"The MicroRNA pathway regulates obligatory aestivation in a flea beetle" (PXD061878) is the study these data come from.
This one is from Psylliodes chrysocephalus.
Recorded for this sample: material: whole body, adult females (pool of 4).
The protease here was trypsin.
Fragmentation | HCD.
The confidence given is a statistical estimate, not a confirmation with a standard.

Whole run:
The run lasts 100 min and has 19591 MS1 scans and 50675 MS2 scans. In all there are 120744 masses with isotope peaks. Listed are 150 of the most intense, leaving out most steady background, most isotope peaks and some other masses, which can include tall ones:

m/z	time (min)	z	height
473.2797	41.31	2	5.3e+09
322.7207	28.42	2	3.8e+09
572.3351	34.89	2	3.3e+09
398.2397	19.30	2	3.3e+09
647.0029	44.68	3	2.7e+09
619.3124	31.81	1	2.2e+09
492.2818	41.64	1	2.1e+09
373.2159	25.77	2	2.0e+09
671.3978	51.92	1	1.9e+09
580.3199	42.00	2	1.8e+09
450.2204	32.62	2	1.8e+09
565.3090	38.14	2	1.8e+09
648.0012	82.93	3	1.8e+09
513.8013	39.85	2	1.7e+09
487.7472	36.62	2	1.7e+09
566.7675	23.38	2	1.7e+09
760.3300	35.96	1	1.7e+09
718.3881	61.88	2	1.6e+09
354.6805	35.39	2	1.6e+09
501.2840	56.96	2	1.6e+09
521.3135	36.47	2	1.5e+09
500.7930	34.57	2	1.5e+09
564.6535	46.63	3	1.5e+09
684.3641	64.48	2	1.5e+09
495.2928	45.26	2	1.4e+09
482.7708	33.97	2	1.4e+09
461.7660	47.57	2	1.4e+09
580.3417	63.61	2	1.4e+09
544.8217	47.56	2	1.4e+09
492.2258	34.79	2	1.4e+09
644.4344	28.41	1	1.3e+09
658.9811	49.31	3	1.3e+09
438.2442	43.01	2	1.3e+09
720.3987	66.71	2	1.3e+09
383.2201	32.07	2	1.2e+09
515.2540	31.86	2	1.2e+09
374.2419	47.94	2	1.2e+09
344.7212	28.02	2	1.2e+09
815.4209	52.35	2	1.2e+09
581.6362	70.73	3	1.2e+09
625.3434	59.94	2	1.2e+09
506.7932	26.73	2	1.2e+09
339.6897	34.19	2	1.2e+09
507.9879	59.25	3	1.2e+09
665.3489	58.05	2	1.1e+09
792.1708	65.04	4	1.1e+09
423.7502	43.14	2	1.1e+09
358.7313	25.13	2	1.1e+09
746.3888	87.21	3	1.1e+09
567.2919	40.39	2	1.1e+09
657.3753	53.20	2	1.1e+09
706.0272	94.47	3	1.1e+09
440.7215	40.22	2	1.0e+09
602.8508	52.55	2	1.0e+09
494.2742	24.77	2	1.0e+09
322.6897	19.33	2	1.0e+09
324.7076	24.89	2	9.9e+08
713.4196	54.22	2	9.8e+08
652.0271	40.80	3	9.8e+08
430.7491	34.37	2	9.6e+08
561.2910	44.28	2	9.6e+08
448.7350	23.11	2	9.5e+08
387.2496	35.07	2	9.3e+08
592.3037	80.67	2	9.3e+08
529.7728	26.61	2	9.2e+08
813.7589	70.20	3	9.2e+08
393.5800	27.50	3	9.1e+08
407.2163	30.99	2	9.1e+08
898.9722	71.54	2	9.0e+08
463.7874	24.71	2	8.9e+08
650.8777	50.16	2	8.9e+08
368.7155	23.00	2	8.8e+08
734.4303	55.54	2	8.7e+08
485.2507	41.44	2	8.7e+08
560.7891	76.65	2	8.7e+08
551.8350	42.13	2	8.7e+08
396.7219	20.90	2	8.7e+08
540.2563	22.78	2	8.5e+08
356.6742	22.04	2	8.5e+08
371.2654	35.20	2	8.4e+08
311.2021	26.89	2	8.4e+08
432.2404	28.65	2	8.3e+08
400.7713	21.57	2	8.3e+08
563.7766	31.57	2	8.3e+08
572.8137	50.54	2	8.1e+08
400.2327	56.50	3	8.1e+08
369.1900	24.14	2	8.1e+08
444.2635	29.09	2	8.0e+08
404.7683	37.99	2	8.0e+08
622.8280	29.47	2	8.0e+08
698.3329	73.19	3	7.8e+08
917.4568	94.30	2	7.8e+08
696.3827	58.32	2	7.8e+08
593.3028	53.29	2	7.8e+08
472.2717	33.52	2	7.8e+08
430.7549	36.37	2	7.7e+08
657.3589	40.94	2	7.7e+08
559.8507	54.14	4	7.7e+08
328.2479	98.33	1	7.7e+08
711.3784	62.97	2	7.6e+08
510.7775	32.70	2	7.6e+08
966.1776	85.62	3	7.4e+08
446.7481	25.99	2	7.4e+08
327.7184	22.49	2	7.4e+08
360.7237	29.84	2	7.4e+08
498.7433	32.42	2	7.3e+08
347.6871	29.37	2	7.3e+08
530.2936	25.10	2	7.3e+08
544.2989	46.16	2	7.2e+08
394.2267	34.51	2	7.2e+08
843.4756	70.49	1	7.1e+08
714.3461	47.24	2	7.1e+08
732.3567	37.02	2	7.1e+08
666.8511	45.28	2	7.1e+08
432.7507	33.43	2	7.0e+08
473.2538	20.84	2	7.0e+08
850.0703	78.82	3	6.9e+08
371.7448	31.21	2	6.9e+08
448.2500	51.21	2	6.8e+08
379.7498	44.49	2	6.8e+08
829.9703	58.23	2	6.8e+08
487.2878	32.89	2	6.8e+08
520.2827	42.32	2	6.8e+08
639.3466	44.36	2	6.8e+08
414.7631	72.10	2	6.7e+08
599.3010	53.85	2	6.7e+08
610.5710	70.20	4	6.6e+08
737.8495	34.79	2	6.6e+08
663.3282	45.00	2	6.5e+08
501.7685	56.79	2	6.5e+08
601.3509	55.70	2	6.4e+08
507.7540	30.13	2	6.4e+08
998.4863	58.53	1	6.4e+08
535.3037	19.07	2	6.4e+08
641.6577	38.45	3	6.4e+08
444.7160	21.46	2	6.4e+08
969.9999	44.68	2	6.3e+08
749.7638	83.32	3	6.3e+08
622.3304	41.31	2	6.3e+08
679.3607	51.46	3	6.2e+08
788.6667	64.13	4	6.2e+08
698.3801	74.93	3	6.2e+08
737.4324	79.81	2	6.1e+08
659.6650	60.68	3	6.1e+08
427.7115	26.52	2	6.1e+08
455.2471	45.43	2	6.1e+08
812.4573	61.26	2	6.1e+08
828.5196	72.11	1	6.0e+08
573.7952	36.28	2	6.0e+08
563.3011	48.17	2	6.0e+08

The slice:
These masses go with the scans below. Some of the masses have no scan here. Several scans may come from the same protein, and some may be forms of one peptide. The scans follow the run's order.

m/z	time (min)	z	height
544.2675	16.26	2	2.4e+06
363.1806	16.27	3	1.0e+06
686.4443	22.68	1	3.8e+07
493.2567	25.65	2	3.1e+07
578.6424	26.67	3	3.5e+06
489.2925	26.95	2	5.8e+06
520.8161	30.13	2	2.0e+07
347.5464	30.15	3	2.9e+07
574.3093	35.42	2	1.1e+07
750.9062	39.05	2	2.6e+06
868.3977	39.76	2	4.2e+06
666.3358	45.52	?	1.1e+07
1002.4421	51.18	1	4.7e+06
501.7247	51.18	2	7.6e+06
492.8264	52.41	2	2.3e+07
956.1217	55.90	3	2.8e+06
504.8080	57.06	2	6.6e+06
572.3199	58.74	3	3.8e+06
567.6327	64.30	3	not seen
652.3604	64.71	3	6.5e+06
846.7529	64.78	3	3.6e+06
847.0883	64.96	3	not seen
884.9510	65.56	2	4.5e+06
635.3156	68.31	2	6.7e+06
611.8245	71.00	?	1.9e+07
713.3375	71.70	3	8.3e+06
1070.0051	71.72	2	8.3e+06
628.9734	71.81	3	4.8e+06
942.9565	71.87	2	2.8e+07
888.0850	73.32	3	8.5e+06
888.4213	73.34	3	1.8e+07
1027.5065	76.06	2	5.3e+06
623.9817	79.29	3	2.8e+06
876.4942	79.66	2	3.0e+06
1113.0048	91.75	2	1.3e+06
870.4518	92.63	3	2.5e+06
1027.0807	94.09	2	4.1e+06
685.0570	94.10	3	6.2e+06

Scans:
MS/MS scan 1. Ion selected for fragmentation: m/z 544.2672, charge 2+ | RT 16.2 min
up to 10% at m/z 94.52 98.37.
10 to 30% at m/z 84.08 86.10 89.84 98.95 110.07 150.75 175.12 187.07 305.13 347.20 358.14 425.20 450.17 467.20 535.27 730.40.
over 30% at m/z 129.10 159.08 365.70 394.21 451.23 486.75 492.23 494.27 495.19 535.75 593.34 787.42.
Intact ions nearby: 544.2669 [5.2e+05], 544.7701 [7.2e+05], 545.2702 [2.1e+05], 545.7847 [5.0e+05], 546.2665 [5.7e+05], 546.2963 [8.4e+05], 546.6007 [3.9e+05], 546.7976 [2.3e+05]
Fragment matches: y_1 +R (175.12) | y_3 +AT (347.20) | y_4 +F (494.27) | y_5 +V (593.34) | y_6 +H (730.40) | y_6++ (365.70) | y_7 +G (787.42) | y_7++ (394.21) | y_8++ +N (451.23) | y_9++ +A (486.75) | b_2 +DA (187.07) | b_4 +NG (358.14) | b_5 +H (495.19) | a_2 (159.08) | a_5 (467.20) | prec-NH3++ (535.75) | immonium H (110.07)
Candidate sequences: {"DANGHVFATR": "confident"}

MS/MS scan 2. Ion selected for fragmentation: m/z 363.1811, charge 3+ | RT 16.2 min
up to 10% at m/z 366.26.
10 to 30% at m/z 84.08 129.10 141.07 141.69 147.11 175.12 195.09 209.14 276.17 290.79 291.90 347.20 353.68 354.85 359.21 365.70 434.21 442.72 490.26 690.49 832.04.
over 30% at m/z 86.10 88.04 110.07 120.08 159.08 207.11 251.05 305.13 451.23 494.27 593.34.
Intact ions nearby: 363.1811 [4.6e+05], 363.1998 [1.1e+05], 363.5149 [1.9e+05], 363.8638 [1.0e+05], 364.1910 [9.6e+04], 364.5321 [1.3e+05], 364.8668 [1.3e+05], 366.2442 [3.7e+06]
The same neutral mass as scan 1, in a different charge state and at about the same time. Shared peaks include scan 1's y_1, y_3, y_4, y_5, y_6++ and y_8++.
Fragment matches: y_1 +R (175.12) | y_2 +T (276.17) | y_3 +A (347.20) | y_4 +F (494.27) | y_5 +V (593.34) | y_6++ +H (365.70) | y_8++ +NG (451.23) | y_8-NH3++ (442.72) | a_1 (88.04) | a_2 (159.08) | internal GH (195.09) | immonium H (110.07) | immonium F (120.08)
Candidate sequences: {"DANGHVFATR": "confident"}

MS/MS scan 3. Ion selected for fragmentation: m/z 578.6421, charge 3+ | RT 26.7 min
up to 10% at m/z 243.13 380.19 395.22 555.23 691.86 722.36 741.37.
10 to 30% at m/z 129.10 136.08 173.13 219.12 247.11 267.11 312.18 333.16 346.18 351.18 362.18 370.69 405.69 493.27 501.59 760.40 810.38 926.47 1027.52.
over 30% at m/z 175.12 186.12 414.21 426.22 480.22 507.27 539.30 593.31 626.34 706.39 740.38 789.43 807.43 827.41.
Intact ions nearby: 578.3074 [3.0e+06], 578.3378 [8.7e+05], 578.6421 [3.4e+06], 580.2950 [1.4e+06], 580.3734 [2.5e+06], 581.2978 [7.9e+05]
Fragment matches: y_1 +R (175.12) | y_2 +H (312.18) | y_3 +N (426.22) | y_4 +I (539.30) | y_5 +S (626.34) | y_6 +N (740.38) | y_6++ (370.69) | y_7 +S (827.41) | y_7++ (414.21) | y_8 +V (926.47) | y_9 +T (1027.52) | y_13++ (760.40) | y_13+++ (507.27) | b_3 +NVH (351.18) | b_4 +E (480.22) | b_5 +L (593.31) | b_6 +I (706.39) | b_7 +T (807.43) | y_6-NH3++ (362.18) | y_7-NH3 (810.38) | y_7-NH3++ (405.69) | b_3-H2O (333.16) | b_7-H2O (789.43) | b_7-H2O++ (395.22) | a_2 (186.12) | internal EL (243.13) | internal HE (267.11) | internal HEL (380.19)
Candidate sequences: {"NVHELITVSNSINHR with an M+1 precursor": "confident"}

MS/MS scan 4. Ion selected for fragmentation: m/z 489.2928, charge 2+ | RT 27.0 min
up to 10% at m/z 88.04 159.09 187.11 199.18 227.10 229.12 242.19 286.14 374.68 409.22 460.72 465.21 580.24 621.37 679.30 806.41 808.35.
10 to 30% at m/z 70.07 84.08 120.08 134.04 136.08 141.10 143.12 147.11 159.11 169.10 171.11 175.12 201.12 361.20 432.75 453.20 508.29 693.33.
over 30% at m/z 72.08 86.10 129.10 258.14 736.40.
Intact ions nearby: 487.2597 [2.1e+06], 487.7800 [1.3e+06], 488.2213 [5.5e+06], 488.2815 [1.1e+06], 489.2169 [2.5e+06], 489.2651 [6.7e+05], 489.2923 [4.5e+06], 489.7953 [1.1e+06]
Fragment matches: y_1 +R (175.12) | y_3 +SF (409.22) | y_4 +V (508.29) | y_5 +L (621.37) | y_6 +D (736.40) | y_7++ +K (432.75) | b_2 +IK (242.19) | immonium V (72.08) | immonium K-NH3 (84.08) | immonium L/I (86.10) | immonium D (88.04) | immonium F (120.08)
Candidate sequences: {"IKDLVSFR": "confident"}

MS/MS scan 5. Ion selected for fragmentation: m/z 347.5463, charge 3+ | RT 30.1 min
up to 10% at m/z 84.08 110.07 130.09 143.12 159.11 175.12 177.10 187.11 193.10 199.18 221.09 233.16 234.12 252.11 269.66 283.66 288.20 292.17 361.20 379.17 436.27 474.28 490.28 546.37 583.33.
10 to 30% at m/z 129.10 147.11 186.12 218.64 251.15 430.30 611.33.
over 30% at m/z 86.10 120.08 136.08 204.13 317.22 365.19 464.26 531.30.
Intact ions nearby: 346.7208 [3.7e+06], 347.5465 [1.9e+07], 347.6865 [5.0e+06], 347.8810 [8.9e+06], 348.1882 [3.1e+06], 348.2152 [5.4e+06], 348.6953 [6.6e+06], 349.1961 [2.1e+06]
Fragment matches: y_1 +K (147.11) | y_2 +G (204.13) | y_3 +I (317.22) | y_3++ (159.11) | y_4 +I (430.30) | b_2 +LH (251.15) | b_3 +N (365.19) | b_4 +V (464.26) | b_5 +F (611.33) | y_1-H2O (129.10) | y_1-NH3 (130.09) | y_2-H2O (186.12) | y_2-NH3 (187.11) | a_4 (436.27) | a_5 (583.33) | internal HN (252.11) | immonium K-NH3 (84.08) | immonium L/I (86.10) | immonium H (110.07) | immonium F (120.08)
Candidate sequences: {"LHNVFIIGK": "confident"}

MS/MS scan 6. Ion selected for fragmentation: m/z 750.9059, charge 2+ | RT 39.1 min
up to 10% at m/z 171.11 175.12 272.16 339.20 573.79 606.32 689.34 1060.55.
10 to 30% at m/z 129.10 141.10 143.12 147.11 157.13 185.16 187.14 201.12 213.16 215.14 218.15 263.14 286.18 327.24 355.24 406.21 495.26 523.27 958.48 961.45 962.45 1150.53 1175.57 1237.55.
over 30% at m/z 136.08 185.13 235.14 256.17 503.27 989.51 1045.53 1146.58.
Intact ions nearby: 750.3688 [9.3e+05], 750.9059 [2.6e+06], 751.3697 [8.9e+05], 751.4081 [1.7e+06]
Fragment matches: y_1 +R (175.12) | y_4 +SGS (406.21) | y_10 (1045.53) | y_10++ (523.27) | y_11 +T (1146.58) | y_11++ (573.79) | b_2 +AL (185.13) | b_3 +A (256.17) | b_4 +V (355.24) | a_2 (157.13) | a_4 (327.24) | internal AVT (272.16)
Candidate sequences: {"ALAVTPSNDIISGSR": "fairly confident"}

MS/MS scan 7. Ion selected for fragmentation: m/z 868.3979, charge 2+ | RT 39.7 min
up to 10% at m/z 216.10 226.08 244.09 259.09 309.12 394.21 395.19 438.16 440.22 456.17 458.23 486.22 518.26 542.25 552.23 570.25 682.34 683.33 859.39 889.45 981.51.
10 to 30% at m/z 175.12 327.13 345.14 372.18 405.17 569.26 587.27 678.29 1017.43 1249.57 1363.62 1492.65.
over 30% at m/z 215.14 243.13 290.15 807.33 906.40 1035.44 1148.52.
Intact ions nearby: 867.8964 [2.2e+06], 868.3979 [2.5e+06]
Fragment matches: y_1 +R (175.12) | y_2 +D (290.15) | y_3 +D (405.17) | y_4 +I (518.26) | y_5 +C(+57.02) (678.29) | y_6 +E (807.33) | y_7 +V (906.40) | y_8 +E (1035.44) | y_9 +I (1148.52) | y_10 +T (1249.57) | y_11 +N (1363.62) | y_12 +E (1492.65) | b_2 +LE (243.13) | b_3 +E (372.18) | b_4 +N (486.22) | b_5 +T (587.27) | y_8-H2O (1017.43) | b_5-H2O (569.26) | b_5-NH3 (570.25) | b_6-H2O (682.34) | b_6-NH3 (683.33) | a_2 (215.14) | a_4 (458.23) | prec-NH3++ (859.39) | internal NT (216.10) | internal EN-H2O (226.08) | internal EN (244.09) | internal EE (259.09) | internal ENT-H2O (327.13) | internal ENT (345.14)
Candidate sequences: {"LEENTIEVEC(+57.02)IDDR with an M+1 precursor": "confident"}

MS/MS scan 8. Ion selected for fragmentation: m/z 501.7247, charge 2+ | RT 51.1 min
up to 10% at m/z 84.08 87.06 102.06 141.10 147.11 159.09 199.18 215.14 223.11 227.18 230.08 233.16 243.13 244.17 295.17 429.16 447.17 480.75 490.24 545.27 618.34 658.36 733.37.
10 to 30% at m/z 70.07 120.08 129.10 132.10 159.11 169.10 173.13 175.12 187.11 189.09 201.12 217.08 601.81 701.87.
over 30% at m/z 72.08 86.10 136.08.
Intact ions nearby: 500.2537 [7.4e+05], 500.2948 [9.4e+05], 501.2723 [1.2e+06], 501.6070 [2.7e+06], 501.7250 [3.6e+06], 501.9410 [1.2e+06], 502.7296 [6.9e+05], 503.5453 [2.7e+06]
Fragment matches: y_1 +I (132.10) | y_2 +Y (295.17) | b_2 +SE (217.08) | b_4 +ET (447.17) | b_4-H2O (429.16) | a_2 (189.09) | immonium L/I (86.10) | immonium N (87.06) | immonium E (102.06) | immonium F (120.08) | immonium Y (136.08)
Candidate sequences: {"SEETFNYI": "fairly confident"}

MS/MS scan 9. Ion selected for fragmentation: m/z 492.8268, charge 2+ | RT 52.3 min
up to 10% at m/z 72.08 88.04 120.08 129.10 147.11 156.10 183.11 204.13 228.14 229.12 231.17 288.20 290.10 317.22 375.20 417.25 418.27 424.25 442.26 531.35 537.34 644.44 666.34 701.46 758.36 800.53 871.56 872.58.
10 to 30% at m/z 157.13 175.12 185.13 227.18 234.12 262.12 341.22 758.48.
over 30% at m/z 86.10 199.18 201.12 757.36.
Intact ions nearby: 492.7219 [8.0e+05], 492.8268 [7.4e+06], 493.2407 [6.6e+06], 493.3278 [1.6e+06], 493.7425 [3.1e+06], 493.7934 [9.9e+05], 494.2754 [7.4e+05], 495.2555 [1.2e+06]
Fragment matches: y_1 +K (147.11) | y_2 +G (204.13) | y_3 +I (317.22) | y_4 +T (418.27) | y_5 +I (531.35) | y_6 +L (644.44) | y_7 +N (758.48) | y_8 +L (871.56) | b_2 +IL (227.18) | b_3 +N (341.22) | y_1-H2O (129.10) | y_4-NH3++ (201.12) | a_2 (199.18) | internal LN (228.14) | internal NLIT (442.26) | immonium L/I (86.10)
Candidate sequences: {"ILNLITIGK": "confident"}

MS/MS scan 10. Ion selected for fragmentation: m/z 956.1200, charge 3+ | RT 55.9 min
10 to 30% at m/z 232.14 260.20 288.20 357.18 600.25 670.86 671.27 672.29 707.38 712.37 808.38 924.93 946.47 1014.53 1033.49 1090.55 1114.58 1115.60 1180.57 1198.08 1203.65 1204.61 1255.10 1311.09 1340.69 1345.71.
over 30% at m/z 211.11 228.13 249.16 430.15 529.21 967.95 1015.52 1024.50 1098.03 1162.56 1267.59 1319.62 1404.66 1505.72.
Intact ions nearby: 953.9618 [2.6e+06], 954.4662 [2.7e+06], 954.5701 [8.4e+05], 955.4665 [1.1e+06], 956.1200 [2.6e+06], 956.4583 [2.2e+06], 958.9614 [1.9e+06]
Fragment matches: y_2 +IR (288.20) | y_8 (946.47) | y_9 +S (1033.49) | y_10 +F (1180.57) | y_11 +S (1267.59) | y_12 +H (1404.66) | y_17++ (967.95) | y_18++ +L (1024.50) | y_19++ +F (1098.03) | y_20++ +E (1162.56) | y_21++ +A (1198.08) | y_22++ +N (1255.10) | y_23++ +E (1319.62) | b_2 +VQ (228.13) | b_3 +E (357.18) | y_23-NH3++ (1311.09) | b_2-NH3 (211.11)
Candidate sequences: {"VQENAEFLSAMQLHSFSSQNEAEIR with an M+1 precursor": "confident"}

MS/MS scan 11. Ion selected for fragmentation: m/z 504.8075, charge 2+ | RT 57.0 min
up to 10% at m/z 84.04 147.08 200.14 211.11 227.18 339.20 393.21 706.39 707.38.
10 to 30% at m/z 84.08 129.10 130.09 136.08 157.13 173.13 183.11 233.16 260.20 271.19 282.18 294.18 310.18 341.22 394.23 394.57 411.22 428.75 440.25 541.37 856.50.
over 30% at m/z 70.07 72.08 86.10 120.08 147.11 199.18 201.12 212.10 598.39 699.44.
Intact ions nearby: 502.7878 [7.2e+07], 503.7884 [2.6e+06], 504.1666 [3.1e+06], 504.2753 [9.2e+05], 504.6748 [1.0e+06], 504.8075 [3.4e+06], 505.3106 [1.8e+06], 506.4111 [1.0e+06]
Fragment matches: y_1 +K (147.11) | y_2 +I (260.20) | y_5 +PAL (541.37) | y_5++ (271.19) | y_6 +G (598.39) | y_7 +T (699.44) | b_2 +(-17.03)-QV (211.11) | b_3 +V (310.18) | b_4 +T (411.22) | y_1-H2O (129.10) | y_1-NH3 (130.09) | y_7-H2O++ (341.22) | b_4-H2O (393.21) | a_1 (84.04) | a_2 (183.11) | a_3 (282.18) | internal VT-CO (173.13) | internal LI-CO (199.18) | internal VT (201.12) | internal LI (227.18) | internal GPAL (339.20) | immonium P (70.07) | immonium V (72.08) | immonium K-NH3 (84.08) | immonium L/I (86.10)
Candidate sequences: {"(-17.03)-QVVTGPALIK": "confident"}

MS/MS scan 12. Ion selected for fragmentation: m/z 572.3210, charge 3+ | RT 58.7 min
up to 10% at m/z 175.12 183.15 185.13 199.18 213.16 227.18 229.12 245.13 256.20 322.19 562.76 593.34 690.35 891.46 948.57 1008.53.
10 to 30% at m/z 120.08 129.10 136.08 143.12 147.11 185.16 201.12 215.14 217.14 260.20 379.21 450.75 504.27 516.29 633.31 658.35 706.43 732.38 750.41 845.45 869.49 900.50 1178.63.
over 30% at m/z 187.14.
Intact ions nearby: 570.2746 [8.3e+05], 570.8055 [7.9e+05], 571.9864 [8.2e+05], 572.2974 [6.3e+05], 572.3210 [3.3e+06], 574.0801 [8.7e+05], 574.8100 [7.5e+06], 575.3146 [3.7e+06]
Fragment matches: y_1 +K (147.11) | y_2 +L (260.20) | y_4 +DE (504.27) | y_5 +E (633.31) | y_6 +V (732.38) | y_8 +YL (1008.53) | y_10 +GI (1178.63) | y_11++ +H (658.35) | y_13++ +LA (750.41) | b_2 +TI (215.14) | b_6 (593.34) | b_7 +I (706.43) | b_8 +Y (869.49) | y_1-H2O (129.10) | a_2 (187.14) | internal LA (185.13) | internal LV-CO (185.16) | internal IL-CO (199.18) | internal VE-CO (201.12) | internal LV (213.16) | internal IL (227.18) | internal VE (229.12) | internal LAH (322.19) | internal LAHG (379.21) | immonium Y (136.08)
Candidate sequences: {"TILAHGIYLVEDELK with an M+1 precursor": "confident"}

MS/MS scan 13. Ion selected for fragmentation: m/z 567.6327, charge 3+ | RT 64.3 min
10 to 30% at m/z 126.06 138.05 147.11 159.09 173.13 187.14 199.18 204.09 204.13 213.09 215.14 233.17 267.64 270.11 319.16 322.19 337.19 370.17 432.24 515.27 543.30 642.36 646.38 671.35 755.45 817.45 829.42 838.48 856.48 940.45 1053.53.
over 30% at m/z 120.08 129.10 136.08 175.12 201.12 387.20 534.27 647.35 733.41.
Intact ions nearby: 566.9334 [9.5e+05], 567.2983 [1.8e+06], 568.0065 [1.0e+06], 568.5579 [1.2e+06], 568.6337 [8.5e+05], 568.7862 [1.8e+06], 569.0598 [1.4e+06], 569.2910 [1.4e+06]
Fragment matches: y_1 +R (175.12) | y_3 +PD (387.20) | y_4 +F (534.27) | y_4++ (267.64) | y_5 +L (647.35) | y_7 +GL (817.45) | y_9++ +PD (515.27) | b_5 (671.35) | b_8 +PDG (940.45) | b_9 +L (1053.53) | y_3-NH3 (370.17) | internal PD (213.09) | internal PDG (270.11) | immonium F (120.08) | immonium W (159.09)
Candidate sequences: {"DKWLQPDGLLFPDR with an M+1 precursor": "confident"}

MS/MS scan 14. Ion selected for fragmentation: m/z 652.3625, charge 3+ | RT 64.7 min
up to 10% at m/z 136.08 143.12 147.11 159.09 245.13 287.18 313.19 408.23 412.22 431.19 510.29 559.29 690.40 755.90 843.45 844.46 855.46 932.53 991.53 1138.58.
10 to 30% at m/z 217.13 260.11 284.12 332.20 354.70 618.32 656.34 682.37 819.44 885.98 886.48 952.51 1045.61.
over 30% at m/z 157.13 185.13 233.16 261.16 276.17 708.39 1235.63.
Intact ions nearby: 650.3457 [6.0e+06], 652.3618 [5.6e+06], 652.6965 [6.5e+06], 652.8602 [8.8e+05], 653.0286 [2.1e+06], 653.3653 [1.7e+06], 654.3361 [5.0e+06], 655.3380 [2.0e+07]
Fragment matches: y_1 +K (147.11) | y_4 +YSI (510.29) | y_6 +PT (708.39) | y_6++ (354.70) | y_7 +F (855.46) | y_8 +P (952.51) | y_10 +GE (1138.58) | y_11 +P (1235.63) | y_11++ (618.32) | y_12++ +K (682.37) | y_13++ +F (755.90) | y_15++ +FI (885.98) | b_2 +AI (185.13) | b_3 +F (332.20) | a_2 (157.13) | internal PF-CO (217.13) | internal IF-CO (233.16) | internal PF (245.13) | internal IF (261.16) | internal FK (276.17) | internal PGE (284.12) | internal FIF (408.23) | internal KPGE (412.22) | internal GEPF (431.19) | immonium Y (136.08) | y_15++ isotope (886.48)
Candidate sequences: {"AIFIFKPGEPFPTYSIK": "confident"}

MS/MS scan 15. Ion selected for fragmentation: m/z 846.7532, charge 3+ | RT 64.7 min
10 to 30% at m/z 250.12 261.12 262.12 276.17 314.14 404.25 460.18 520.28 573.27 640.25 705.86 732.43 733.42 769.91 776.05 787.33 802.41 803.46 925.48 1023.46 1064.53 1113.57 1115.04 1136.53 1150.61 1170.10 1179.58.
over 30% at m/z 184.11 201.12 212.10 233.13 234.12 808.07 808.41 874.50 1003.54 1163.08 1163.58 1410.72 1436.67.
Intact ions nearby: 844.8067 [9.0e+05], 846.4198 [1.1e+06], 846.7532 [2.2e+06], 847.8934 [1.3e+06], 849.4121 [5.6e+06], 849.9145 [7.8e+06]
Fragment matches: y_4 (404.25) | y_7 +TDL (733.42) | y_16++ (925.48) | y_18++ +DY (1064.53) | y_19++ +T (1115.04) | y_20++ +P (1163.58) | y_20+++ (776.05) | y_21+++ +P (808.41) | b_2 +NP (212.10) | a_2 (184.11) | internal PTD (314.14)
Candidate sequences: {"NPPTDYYFKPYFEAATDLGTVK with an M+1 precursor": "tentative"}

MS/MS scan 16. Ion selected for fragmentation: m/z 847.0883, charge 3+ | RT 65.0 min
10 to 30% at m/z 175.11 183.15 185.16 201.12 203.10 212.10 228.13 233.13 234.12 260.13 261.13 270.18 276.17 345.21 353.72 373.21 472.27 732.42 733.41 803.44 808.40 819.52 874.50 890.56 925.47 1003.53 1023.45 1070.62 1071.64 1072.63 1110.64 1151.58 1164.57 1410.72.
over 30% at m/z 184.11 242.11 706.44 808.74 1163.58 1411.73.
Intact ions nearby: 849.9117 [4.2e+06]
Fragment matches: y_7 (733.41) | y_11 (1151.58) | y_13 +PY (1411.73) | y_16++ +YFK (925.47) | y_20++ (1163.58) | y_21+++ +P (808.40) | b_2 +NP (212.10) | a_2 (184.11) | y_21+++ isotope (808.74)
Candidate sequences: {"NPPTDYYFKPYFEAATDLGTVK with an M+2 precursor": "tentative"}

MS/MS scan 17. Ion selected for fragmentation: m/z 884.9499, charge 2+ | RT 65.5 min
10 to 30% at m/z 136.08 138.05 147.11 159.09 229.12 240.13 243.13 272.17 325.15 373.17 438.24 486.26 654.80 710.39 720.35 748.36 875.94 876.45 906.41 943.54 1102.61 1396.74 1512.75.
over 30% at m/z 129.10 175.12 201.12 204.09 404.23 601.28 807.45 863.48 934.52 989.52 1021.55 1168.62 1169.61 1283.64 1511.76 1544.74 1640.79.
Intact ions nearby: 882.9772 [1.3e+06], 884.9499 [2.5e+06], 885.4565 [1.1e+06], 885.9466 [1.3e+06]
Fragment matches: y_1 +R (175.12) | y_7 (863.48) | y_8 +A (934.52) | y_9 +S (1021.55) | y_10 +F (1168.62) | y_11 +D (1283.64) | y_12 +L (1396.74) | y_13 +D (1511.76) | y_14 +E (1640.79) | b_3 +KED (373.17) | b_4 +L (486.26) | b_5 +D (601.28) | b_6 +F (748.36) | b_8 +SA (906.41) | b_2-H2O (240.13) | a_6 (720.35) | prec-H2O++ (875.94) | prec-NH3++ (876.45) | internal TV (201.12) | internal DL (229.12)
Candidate sequences: {"KEDLDFSAPFMLTVR": "confident"}

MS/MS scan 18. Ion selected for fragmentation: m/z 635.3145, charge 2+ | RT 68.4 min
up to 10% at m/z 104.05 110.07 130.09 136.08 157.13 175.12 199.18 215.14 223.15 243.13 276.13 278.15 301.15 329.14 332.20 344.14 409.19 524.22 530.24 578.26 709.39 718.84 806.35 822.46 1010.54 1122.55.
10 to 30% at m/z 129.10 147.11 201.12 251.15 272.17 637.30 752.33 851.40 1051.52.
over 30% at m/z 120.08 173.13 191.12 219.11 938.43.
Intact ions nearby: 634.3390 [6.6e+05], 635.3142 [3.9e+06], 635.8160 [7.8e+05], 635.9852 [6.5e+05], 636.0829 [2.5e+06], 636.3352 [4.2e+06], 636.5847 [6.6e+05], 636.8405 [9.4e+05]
Fragment matches: y_1 +K (147.11) | y_2 +M (278.15) | y_3 +M (409.19) | y_4 +D (524.22) | y_5 +L (637.30) | y_6 +D (752.33) | y_7 +V (851.40) | y_8 +S (938.43) | y_9 +L (1051.52) | y_10 +A (1122.55) | b_2 +FA (219.11) | b_3 +L (332.20) | y_1-H2O (129.10) | y_1-NH3 (130.09) | a_2 (191.12) | internal LS-CO (173.13) | internal LS (201.12) | internal DLD (344.14) | immonium M (104.05) | immonium F (120.08)
Candidate sequences: {"FALSVDLDMMK": "confident"}

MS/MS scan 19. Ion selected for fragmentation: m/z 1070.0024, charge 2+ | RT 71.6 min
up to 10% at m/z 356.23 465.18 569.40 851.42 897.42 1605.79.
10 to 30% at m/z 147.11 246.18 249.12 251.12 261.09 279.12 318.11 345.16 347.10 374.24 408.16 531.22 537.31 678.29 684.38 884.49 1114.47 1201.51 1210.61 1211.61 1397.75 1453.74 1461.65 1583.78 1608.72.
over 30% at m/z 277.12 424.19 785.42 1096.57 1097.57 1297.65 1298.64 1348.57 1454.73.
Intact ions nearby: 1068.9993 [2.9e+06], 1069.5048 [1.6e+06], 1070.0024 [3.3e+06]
Fragment matches: y_1 +K (147.11) | y_2 +V (246.18) | y_3 +Q (374.24) | y_4 +Y (537.31) | y_5 +F (684.38) | y_6 +T (785.42) | y_7 +V (884.49) | y_9 +PD (1096.57) | y_10 +N (1210.61) | y_11 +S (1297.65) | y_13 +GV (1453.74) | b_2 +FE (277.12) | b_3 +F (424.19) | y_3-H2O (356.23) | a_2 (249.12) | internal FM-CO (251.12) | internal ME (261.09) | internal FM (279.12) | internal MEG (318.11) | internal EFM (408.16) | internal FMEG (465.18) | y_9 isotope (1097.57) | y_10 isotope (1211.61) | y_11 isotope (1298.64) | y_13 isotope (1454.73)
Candidate sequences: {"FEFMEGVSNPDVTFYQVK with an M+2 precursor": "confident"}

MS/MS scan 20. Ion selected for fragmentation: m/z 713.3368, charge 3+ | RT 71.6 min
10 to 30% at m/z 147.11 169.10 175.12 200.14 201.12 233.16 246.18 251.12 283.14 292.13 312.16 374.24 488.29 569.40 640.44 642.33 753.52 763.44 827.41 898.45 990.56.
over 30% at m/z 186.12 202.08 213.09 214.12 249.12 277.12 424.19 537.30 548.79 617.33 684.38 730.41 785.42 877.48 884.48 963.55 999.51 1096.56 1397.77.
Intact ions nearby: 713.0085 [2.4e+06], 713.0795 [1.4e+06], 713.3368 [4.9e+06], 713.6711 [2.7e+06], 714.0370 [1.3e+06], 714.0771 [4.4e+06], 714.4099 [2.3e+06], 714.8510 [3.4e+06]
Fragment matches: y_1 +K (147.11) | y_2 +V (246.18) | y_3 +Q (374.24) | y_4 +Y (537.30) | y_5 +F (684.38) | y_6 +T (785.42) | y_7 +V (884.48) | y_8 +D (999.51) | y_9 +P (1096.56) | y_9++ (548.79) | b_2 +FE (277.12) | b_3 +F (424.19) | a_2 (249.12) | internal VT (201.12) | internal SN (202.08) | internal PD (213.09) | internal YQ (292.13) | internal PDV (312.16)
Candidate sequences: {"FEFMEGVSNPDVTFYQVK with an M+1 precursor": "confident"}

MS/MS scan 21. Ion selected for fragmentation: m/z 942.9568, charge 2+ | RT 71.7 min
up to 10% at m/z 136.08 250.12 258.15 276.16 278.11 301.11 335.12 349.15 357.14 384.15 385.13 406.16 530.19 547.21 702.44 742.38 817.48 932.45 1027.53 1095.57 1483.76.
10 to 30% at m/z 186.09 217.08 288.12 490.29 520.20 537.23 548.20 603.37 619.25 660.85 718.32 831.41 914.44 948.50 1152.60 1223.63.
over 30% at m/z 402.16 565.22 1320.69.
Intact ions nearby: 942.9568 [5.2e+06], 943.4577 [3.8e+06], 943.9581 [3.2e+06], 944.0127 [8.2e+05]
Fragment matches: y_2 +EK (276.16) | y_4 +TI (490.29) | y_5 +I (603.37) | y_6 +V (702.44) | y_8 +MD (948.50) | y_9 +F (1095.57) | y_10 +G (1152.60) | y_11 +A (1223.63) | y_12 +P (1320.69) | y_12++ (660.85) | y_13 +Y (1483.76) | y_13++ (742.38) | b_2 +TD (217.08) | b_3 +A (288.12) | b_4 +N (402.16) | b_5 +Y (565.22) | y_2-H2O (258.15) | b_4-H2O (384.15) | b_4-NH3 (385.13) | b_5-H2O (547.21) | b_5-NH3 (548.20) | a_5 (537.23) | internal AN (186.09) | internal NY-CO (250.12) | internal NY (278.11) | internal DAN (301.11) | internal ANY (349.15) | internal PAGFMD (619.25) | immonium Y (136.08)
Candidate sequences: {"TDANYPAGFMDVITIEK": "confident"}

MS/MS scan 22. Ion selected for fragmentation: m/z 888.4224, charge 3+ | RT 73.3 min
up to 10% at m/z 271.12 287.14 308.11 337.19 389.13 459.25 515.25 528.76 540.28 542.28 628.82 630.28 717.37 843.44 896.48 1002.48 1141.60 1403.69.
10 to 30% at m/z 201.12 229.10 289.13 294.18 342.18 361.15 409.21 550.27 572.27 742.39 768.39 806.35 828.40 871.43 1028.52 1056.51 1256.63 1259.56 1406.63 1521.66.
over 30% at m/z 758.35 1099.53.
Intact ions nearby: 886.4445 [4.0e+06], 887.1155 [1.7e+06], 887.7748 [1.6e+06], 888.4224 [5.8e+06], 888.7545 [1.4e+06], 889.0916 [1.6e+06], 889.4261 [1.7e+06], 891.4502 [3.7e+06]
Fragment matches: y_2 +FK (294.18) | y_3 +D (409.21) | y_4 +Y (572.27) | y_5 +W (758.35) | y_6 +I (871.43) | y_7 +M (1002.48) | y_8 +P (1099.53) | y_8++ (550.27) | y_9 +C(+57.02) (1259.56) | y_9++ (630.28) | y_10 +F (1406.63) | y_11 +D (1521.66) | b_2 +SI (201.12) | b_3 +C(+57.02) (361.15) | b_7 (742.39) | b_8 +T (843.44) | b_10 +GQ (1028.52) | b_11 +L (1141.60) | b_12 +D (1256.63) | b_12++ (628.82) | b_13 +F (1403.69) | internal PM (229.10) | internal TGQ (287.14) | internal C(+57.02)K (289.13) | internal FC(+57.02) (308.11) | internal PMI (342.18) | internal C(+57.02)PM (389.13) | internal PGVTGQ (540.28) | internal PMIWYD (806.35)
Candidate sequences: {"SIC(+57.02)KPGVTGQLDFC(+57.02)PMIWYDFK with an M+1 precursor": "confident"}

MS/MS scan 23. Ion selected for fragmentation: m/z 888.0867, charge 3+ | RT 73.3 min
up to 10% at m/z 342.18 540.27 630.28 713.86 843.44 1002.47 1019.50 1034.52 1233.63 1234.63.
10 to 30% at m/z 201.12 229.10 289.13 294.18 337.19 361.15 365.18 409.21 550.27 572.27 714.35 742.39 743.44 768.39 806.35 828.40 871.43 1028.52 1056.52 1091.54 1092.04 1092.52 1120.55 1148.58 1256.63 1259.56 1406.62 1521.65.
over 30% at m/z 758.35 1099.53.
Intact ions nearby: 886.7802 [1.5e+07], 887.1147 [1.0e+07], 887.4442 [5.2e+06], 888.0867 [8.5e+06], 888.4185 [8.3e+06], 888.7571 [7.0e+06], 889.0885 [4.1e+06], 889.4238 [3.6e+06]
Fragment matches: y_2 +FK (294.18) | y_3 +D (409.21) | y_4 +Y (572.27) | y_5 +W (758.35) | y_6 +I (871.43) | y_7 +M (1002.47) | y_8 +P (1099.53) | y_8++ (550.27) | y_9 +C(+57.02) (1259.56) | y_9++ (630.28) | y_10 +F (1406.62) | y_11 +D (1521.65) | b_2 +SI (201.12) | b_3 +C(+57.02) (361.15) | b_7 (742.39) | b_8 +T (843.44) | b_10 +GQ (1028.52) | b_12 +LD (1256.63) | internal PM (229.10) | internal C(+57.02)K (289.13) | internal PMI (342.18) | internal PGVTGQ (540.27) | internal PMIWYD (806.35)
Candidate sequences: {"SIC(+57.02)KPGVTGQLDFC(+57.02)PMIWYDFK": "confident"}

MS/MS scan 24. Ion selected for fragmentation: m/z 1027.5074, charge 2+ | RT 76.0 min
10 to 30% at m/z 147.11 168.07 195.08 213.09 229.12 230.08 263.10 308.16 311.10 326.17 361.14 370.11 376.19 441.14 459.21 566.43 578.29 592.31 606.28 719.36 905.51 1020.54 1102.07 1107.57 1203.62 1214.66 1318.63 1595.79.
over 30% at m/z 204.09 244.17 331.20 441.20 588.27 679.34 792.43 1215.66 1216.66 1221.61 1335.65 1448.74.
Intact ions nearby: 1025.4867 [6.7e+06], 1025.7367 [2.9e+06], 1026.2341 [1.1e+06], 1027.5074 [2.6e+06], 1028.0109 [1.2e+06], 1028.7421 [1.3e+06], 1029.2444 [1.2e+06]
Fragment matches: y_1 +K (147.11) | y_2 +P (244.17) | y_3 +S (331.20) | y_5 +NF (592.31) | y_6 +S (679.34) | y_7 +I (792.43) | y_8 +I (905.51) | y_9 +D (1020.54) | y_10 +S (1107.57) | y_11 +N (1221.61) | y_12 +N (1335.65) | y_13 +I (1448.74) | y_14 +F (1595.79) | b_4 (459.21) | b_5 +F (606.28) | b_6 +I (719.36) | y_12-NH3 (1318.63) | b_2-H2O (213.09) | b_3-H2O (326.17) | b_4-H2O (441.20) | b_5-H2O (588.27) | a_5 (578.29) | internal LD (229.12) | internal DF (263.10) | internal LDF (376.19)
Candidate sequences: {"ETLDFINNSDIISNFSPK": "confident"}

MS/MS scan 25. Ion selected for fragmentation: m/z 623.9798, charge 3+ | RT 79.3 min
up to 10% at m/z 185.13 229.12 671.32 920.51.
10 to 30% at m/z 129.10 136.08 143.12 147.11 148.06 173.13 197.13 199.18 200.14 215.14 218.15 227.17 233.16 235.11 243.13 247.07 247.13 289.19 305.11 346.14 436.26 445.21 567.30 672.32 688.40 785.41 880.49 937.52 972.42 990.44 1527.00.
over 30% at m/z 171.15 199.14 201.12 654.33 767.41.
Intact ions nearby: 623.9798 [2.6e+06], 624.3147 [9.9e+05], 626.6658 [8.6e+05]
Fragment matches: y_1 +K (147.11) | y_2 +A (218.15) | y_3 +A (289.19) | y_4 +F (436.26) | y_5 +M (567.30) | y_6 +S (654.33) | y_7 +L (767.41) | y_8 +I (880.49) | y_9 +G (937.52) | b_2 +VV (199.14) | b_4 +MD (445.21) | b_10 (990.44) | y_1-H2O (129.10) | y_2-H2O (200.14) | y_2-NH3 (201.12) | b_10-H2O (972.42) | a_2 (171.15) | internal IL-CO (199.18) | internal IL (227.17) | internal DI (229.12) | internal MD (247.07) | internal VMD (346.14)
Candidate sequences: {"VVMDIGC(+57.02)GTGILSMFAAK": "confident"}

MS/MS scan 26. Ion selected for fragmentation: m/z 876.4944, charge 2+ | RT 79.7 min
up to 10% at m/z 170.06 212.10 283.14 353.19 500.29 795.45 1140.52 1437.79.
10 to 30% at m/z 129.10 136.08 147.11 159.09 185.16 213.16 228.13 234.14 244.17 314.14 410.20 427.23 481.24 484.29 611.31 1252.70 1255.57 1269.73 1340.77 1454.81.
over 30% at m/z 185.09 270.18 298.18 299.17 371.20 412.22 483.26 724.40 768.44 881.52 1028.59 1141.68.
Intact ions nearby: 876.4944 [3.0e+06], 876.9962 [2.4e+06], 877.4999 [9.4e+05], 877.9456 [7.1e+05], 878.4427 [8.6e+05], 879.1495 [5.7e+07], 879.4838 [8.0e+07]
Fragment matches: y_1 +K (147.11) | y_2 +S (234.14) | y_3 +H (371.20) | y_4 +I (484.29) | y_7 +GNI (768.44) | y_8 +I (881.52) | y_9 +F (1028.59) | y_10 +I (1141.68) | y_11 +Q (1269.73) | y_12 +A (1340.77) | y_13 +N (1454.81) | b_2 +(+42.01)-AA (185.09) | b_3 +L (298.18) | b_4 +N (412.22) | b_5 +A (483.26) | b_6 +Q (611.31) | b_7 +I (724.40) | y_1-H2O (129.10) | y_3-H2O (353.19) | y_11-NH3 (1252.70) | y_13-NH3 (1437.79) | a_3 (270.18) | internal LN (228.13) | internal ALN (299.17) | internal NAQ (314.14) | internal LNAQ (427.23)
Candidate sequences: {"(+42.01)-AALNAQIFIGNIIHSK": "confident"}

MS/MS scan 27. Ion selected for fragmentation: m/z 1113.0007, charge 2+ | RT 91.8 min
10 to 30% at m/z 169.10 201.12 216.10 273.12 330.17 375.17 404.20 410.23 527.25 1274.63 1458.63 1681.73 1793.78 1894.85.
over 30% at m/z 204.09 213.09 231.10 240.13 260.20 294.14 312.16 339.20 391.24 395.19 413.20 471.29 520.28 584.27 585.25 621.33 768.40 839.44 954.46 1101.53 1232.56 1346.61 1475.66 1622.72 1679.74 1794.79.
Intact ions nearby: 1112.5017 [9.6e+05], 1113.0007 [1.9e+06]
Fragment matches: y_2 +LK (260.20) | y_3 +M (391.24) | y_4 +E (520.28) | y_5 +T (621.33) | y_6 +F (768.40) | y_7 +A (839.44) | y_8 +D (954.46) | y_9 +F (1101.53) | y_10 +M (1232.56) | y_11 +N (1346.61) | y_12 +E (1475.66) | y_13 +F (1622.72) | y_14 +G (1679.74) | y_15 +N (1793.78) | y_16 +T (1894.85) | b_2 +ET (231.10) | b_3 +V (330.17) | y_12-NH3 (1458.63) | b_2-H2O (213.09) | b_3-H2O (312.16) | b_4-H2O (413.20) | b_5-H2O (527.25) | b_6-H2O (584.27) | b_6-NH3 (585.25) | internal TV (201.12) | internal TN (216.10) | internal TNG (273.12) | y_15 isotope (1794.79)
Candidate sequences: {"ETVTNGFENMFDAFTEMLK with an M+1 precursor": "confident"}

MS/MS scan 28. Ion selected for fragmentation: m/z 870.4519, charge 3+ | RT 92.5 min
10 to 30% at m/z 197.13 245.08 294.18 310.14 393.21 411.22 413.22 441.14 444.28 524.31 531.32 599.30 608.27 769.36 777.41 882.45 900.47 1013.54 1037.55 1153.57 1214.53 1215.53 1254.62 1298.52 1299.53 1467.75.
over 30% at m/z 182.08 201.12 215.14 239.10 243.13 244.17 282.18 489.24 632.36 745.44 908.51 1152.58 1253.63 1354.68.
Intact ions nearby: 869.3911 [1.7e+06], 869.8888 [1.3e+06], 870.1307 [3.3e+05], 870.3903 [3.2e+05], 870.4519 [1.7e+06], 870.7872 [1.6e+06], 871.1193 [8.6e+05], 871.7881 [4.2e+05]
Fragment matches: y_2 +PK (244.17) | y_4 +SL (444.28) | y_5 +S (531.32) | y_6 +T (632.36) | y_7 +L (745.44) | y_8 +Y (908.51) | y_9 +E (1037.55) | y_10 +D (1152.58) | y_11 +T (1253.63) | y_12 +T (1354.68) | y_13 +L (1467.75) | b_2 +EI (243.13) | b_4 +PA (411.22) | b_5 +I (524.31) | b_4-H2O (393.21) | a_2 (215.14) | internal SL (201.12) | internal DE (245.08) | internal IPA (282.18) | internal PAIM (413.22) | internal PAIMW (599.30)
Candidate sequences: {"EIPAIMWTSLLTTDEYLTSSLPK": "confident"}

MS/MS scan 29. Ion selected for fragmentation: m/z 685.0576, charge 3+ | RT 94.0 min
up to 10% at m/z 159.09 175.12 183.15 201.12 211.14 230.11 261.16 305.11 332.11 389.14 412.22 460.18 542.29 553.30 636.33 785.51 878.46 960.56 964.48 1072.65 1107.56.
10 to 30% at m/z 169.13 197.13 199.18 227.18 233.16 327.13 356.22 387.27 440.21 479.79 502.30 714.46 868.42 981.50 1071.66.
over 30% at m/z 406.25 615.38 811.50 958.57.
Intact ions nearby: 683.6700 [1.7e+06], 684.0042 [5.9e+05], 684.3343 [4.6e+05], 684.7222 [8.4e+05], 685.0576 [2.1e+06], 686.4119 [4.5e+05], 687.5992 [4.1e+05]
Fragment matches: y_1 +R (175.12) | y_3 +VI (387.27) | y_4 +D (502.30) | y_5 +L (615.38) | y_6 +V (714.46) | y_7 +P (811.50) | y_7++ (406.25) | y_8 +F (958.57) | y_8++ (479.79) | y_9 +I (1071.66) | b_2 +LL (227.18) | b_3 +E (356.22) | b_4 +W (542.29) | b_7 +PDN (868.42) | b_8 +I (981.50) | b_8-NH3 (964.48) | a_2 (199.18) | internal PV-CO (169.13) | internal PV (197.13) | internal IF-CO (233.16) | internal IF (261.16) | internal PDN (327.13) | internal PDNI (440.21) | internal PDNII (553.30) | immonium W (159.09)
Candidate sequences: {"LLEWPDNIIFPVLDVIR with an M+1 precursor": "confident"}

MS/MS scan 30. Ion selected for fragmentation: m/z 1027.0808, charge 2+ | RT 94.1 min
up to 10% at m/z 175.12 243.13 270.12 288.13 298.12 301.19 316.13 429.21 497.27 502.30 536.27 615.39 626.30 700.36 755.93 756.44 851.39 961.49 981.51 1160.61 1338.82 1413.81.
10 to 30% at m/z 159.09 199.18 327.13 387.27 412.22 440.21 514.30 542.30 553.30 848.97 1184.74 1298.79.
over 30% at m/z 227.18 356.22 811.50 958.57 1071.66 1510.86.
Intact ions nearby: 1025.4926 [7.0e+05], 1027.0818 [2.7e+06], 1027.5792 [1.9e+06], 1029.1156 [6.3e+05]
Fragment matches: y_1 +R (175.12) | y_3 +VI (387.27) | y_4 +D (502.30) | y_5 +L (615.39) | y_7 +PV (811.50) | y_8 +F (958.57) | y_9 +I (1071.66) | y_10 +I (1184.74) | y_11 +N (1298.79) | y_12 +D (1413.81) | y_13 +P (1510.86) | y_13++ (755.93) | y_14++ +W (848.97) | b_2 +LL (227.18) | b_3 +E (356.22) | b_4 +W (542.30) | b_8 (981.51) | b_7-NH3 (851.39) | a_2 (199.18) | a_4 (514.30) | internal LE (243.13) | internal EW-CO (288.13) | internal EW-H2O (298.12) | internal EW (316.13) | internal PDN (327.13) | internal LEW (429.21) | internal PDNI (440.21) | internal PDNII (553.30) | internal PDNIIF (700.36) | immonium W (159.09)
Candidate sequences: {"LLEWPDNIIFPVLDVIR with an M+1 precursor": "confident"}

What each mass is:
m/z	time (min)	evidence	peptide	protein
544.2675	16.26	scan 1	DANGHVFATR	40S ribosomal protein S4 (A0A9P0CVN0)
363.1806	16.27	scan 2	DANGHVFATR	40S ribosomal protein S4 (A0A9P0CVN0)
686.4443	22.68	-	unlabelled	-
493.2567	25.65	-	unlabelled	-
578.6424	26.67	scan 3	NVHELITVSNSINHR with an M+1 precursor	DUF229 domain containing protein (A0A9P0CWW5)
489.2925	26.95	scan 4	IKDLVSFR	DUF229 domain containing protein (A0A9P0CWW5)
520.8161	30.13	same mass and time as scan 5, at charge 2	LHNVFIIGK	40S ribosomal protein S4 (A0A9P0CVN0)
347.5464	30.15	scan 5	LHNVFIIGK	40S ribosomal protein S4 (A0A9P0CVN0)
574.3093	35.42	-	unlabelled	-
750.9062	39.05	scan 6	ALAVTPSNDIISGSR	Phospholipase A-2-activating protein (A0A9P0DDT2)
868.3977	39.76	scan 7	LEENTIEVEC(+57.02)IDDR with an M+1 precursor	DUF229 domain containing protein (A0A9P0CWW5)
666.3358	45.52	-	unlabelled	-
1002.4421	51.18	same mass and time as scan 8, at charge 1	SEETFNYI	DUF229 domain containing protein (A0A9P0CWW5)
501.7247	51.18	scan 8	SEETFNYI	DUF229 domain containing protein (A0A9P0CWW5)
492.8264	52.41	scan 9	ILNLITIGK	DUF229 domain containing protein (A0A9P0CWW5)
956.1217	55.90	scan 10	VQENAEFLSAMQLHSFSSQNEAEIR with an M+1 precursor	Phospholipase A-2-activating protein (A0A9P0DDT2)
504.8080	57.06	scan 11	(-17.03)-QVVTGPALIK	type I protein arginine methyltransferase (A0A9P0D1L1)
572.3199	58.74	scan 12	TILAHGIYLVEDELK with an M+1 precursor	Guanine deaminase (A0A9P0GC71)
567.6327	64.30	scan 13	DKWLQPDGLLFPDR with an M+1 precursor	type I protein arginine methyltransferase (A0A9P0D1L1)
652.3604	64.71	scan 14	AIFIFKPGEPFPTYSIK	Phospholipase A-2-activating protein (A0A9P0DDT2)
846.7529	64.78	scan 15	NPPTDYYFKPYFEAATDLGTVK with an M+1 precursor (uncertain)	DUF229 domain containing protein (A0A9P0CWW5), if the peptide is right
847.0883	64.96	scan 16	NPPTDYYFKPYFEAATDLGTVK with an M+2 precursor (uncertain)	DUF229 domain containing protein (A0A9P0CWW5), if the peptide is right
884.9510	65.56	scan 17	KEDLDFSAPFMLTVR	type I protein arginine methyltransferase (A0A9P0D1L1)
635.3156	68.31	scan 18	FALSVDLDMMK	Guanine deaminase (A0A9P0GC71)
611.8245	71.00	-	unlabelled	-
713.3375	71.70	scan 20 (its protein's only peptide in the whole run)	FEFMEGVSNPDVTFYQVK with an M+1 precursor	Cellulase (A0A9P0GBJ5) (rests on one peptide)
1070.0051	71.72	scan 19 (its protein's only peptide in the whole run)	FEFMEGVSNPDVTFYQVK with an M+2 precursor	Cellulase (A0A9P0GBJ5) (rests on one peptide)
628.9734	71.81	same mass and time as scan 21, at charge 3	TDANYPAGFMDVITIEK	40S ribosomal protein S4 (A0A9P0CVN0)
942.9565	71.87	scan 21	TDANYPAGFMDVITIEK	40S ribosomal protein S4 (A0A9P0CVN0)
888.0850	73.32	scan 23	SIC(+57.02)KPGVTGQLDFC(+57.02)PMIWYDFK	DUF229 domain containing protein (A0A9P0CWW5)
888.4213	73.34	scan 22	SIC(+57.02)KPGVTGQLDFC(+57.02)PMIWYDFK with an M+1 precursor	DUF229 domain containing protein (A0A9P0CWW5)
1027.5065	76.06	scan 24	ETLDFINNSDIISNFSPK	DUF229 domain containing protein (A0A9P0CWW5)
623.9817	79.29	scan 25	VVMDIGC(+57.02)GTGILSMFAAK	type I protein arginine methyltransferase (A0A9P0D1L1)
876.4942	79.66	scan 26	(+42.01)-AALNAQIFIGNIIHSK	Guanine deaminase (A0A9P0GC71)
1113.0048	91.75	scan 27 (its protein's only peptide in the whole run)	ETVTNGFENMFDAFTEMLK with an M+1 precursor	Prostaglandin reductase 1 (A0A9P0G3Z1) (rests on one peptide)
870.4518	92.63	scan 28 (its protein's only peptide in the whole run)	EIPAIMWTSLLTTDEYLTSSLPK	Beta-hexosaminidase (A0A9P0GGE2) (rests on one peptide)
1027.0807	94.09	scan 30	LLEWPDNIIFPVLDVIR with an M+1 precursor	Phospholipase A-2-activating protein (A0A9P0DDT2)
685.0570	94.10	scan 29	LLEWPDNIIFPVLDVIR with an M+1 precursor	Phospholipase A-2-activating protein (A0A9P0DDT2)

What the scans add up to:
- Scans 1, 2, 5 and 21: 3 peptides of 40S ribosomal protein S4 (PSYICH_LOCUS8895, A0A9P0CVN0). These scans cover residues 78-94 and 212-230 of its 261 residues.
- Scans 3, 4, 7, 8, 9, 22, 23 and 24: 7 peptides of DUF229 domain containing protein (PSYICH_LOCUS9985, A0A9P0CWW5). These scans cover residues 125-138, 145-159, 237-258, 508-533 and 570-586 of its 586 residues. Scans 15 and 16 may belong here too.
- Scans 6, 10, 14, 29 and 30: 4 peptides of Phospholipase A-2-activating protein (PSYICH_LOCUS15306, A0A9P0DDT2). These scans cover residues 20-34, 88-104, 606-622 and 770-794 of its 806 residues.
- Scans 11, 13, 17 and 25: 4 peptides of type I protein arginine methyltransferase (PSYICH_LOCUS11237, A0A9P0D1L1). These scans cover residues 118-135, 211-224, 273-282 and 291-305 of its 400 residues.
- Scans 12, 18 and 26: 3 peptides of Guanine deaminase (PSYICH_LOCUS10509, A0A9P0GC71). These scans cover residues 2-17, 209-219 and 268-282 of its 436 residues.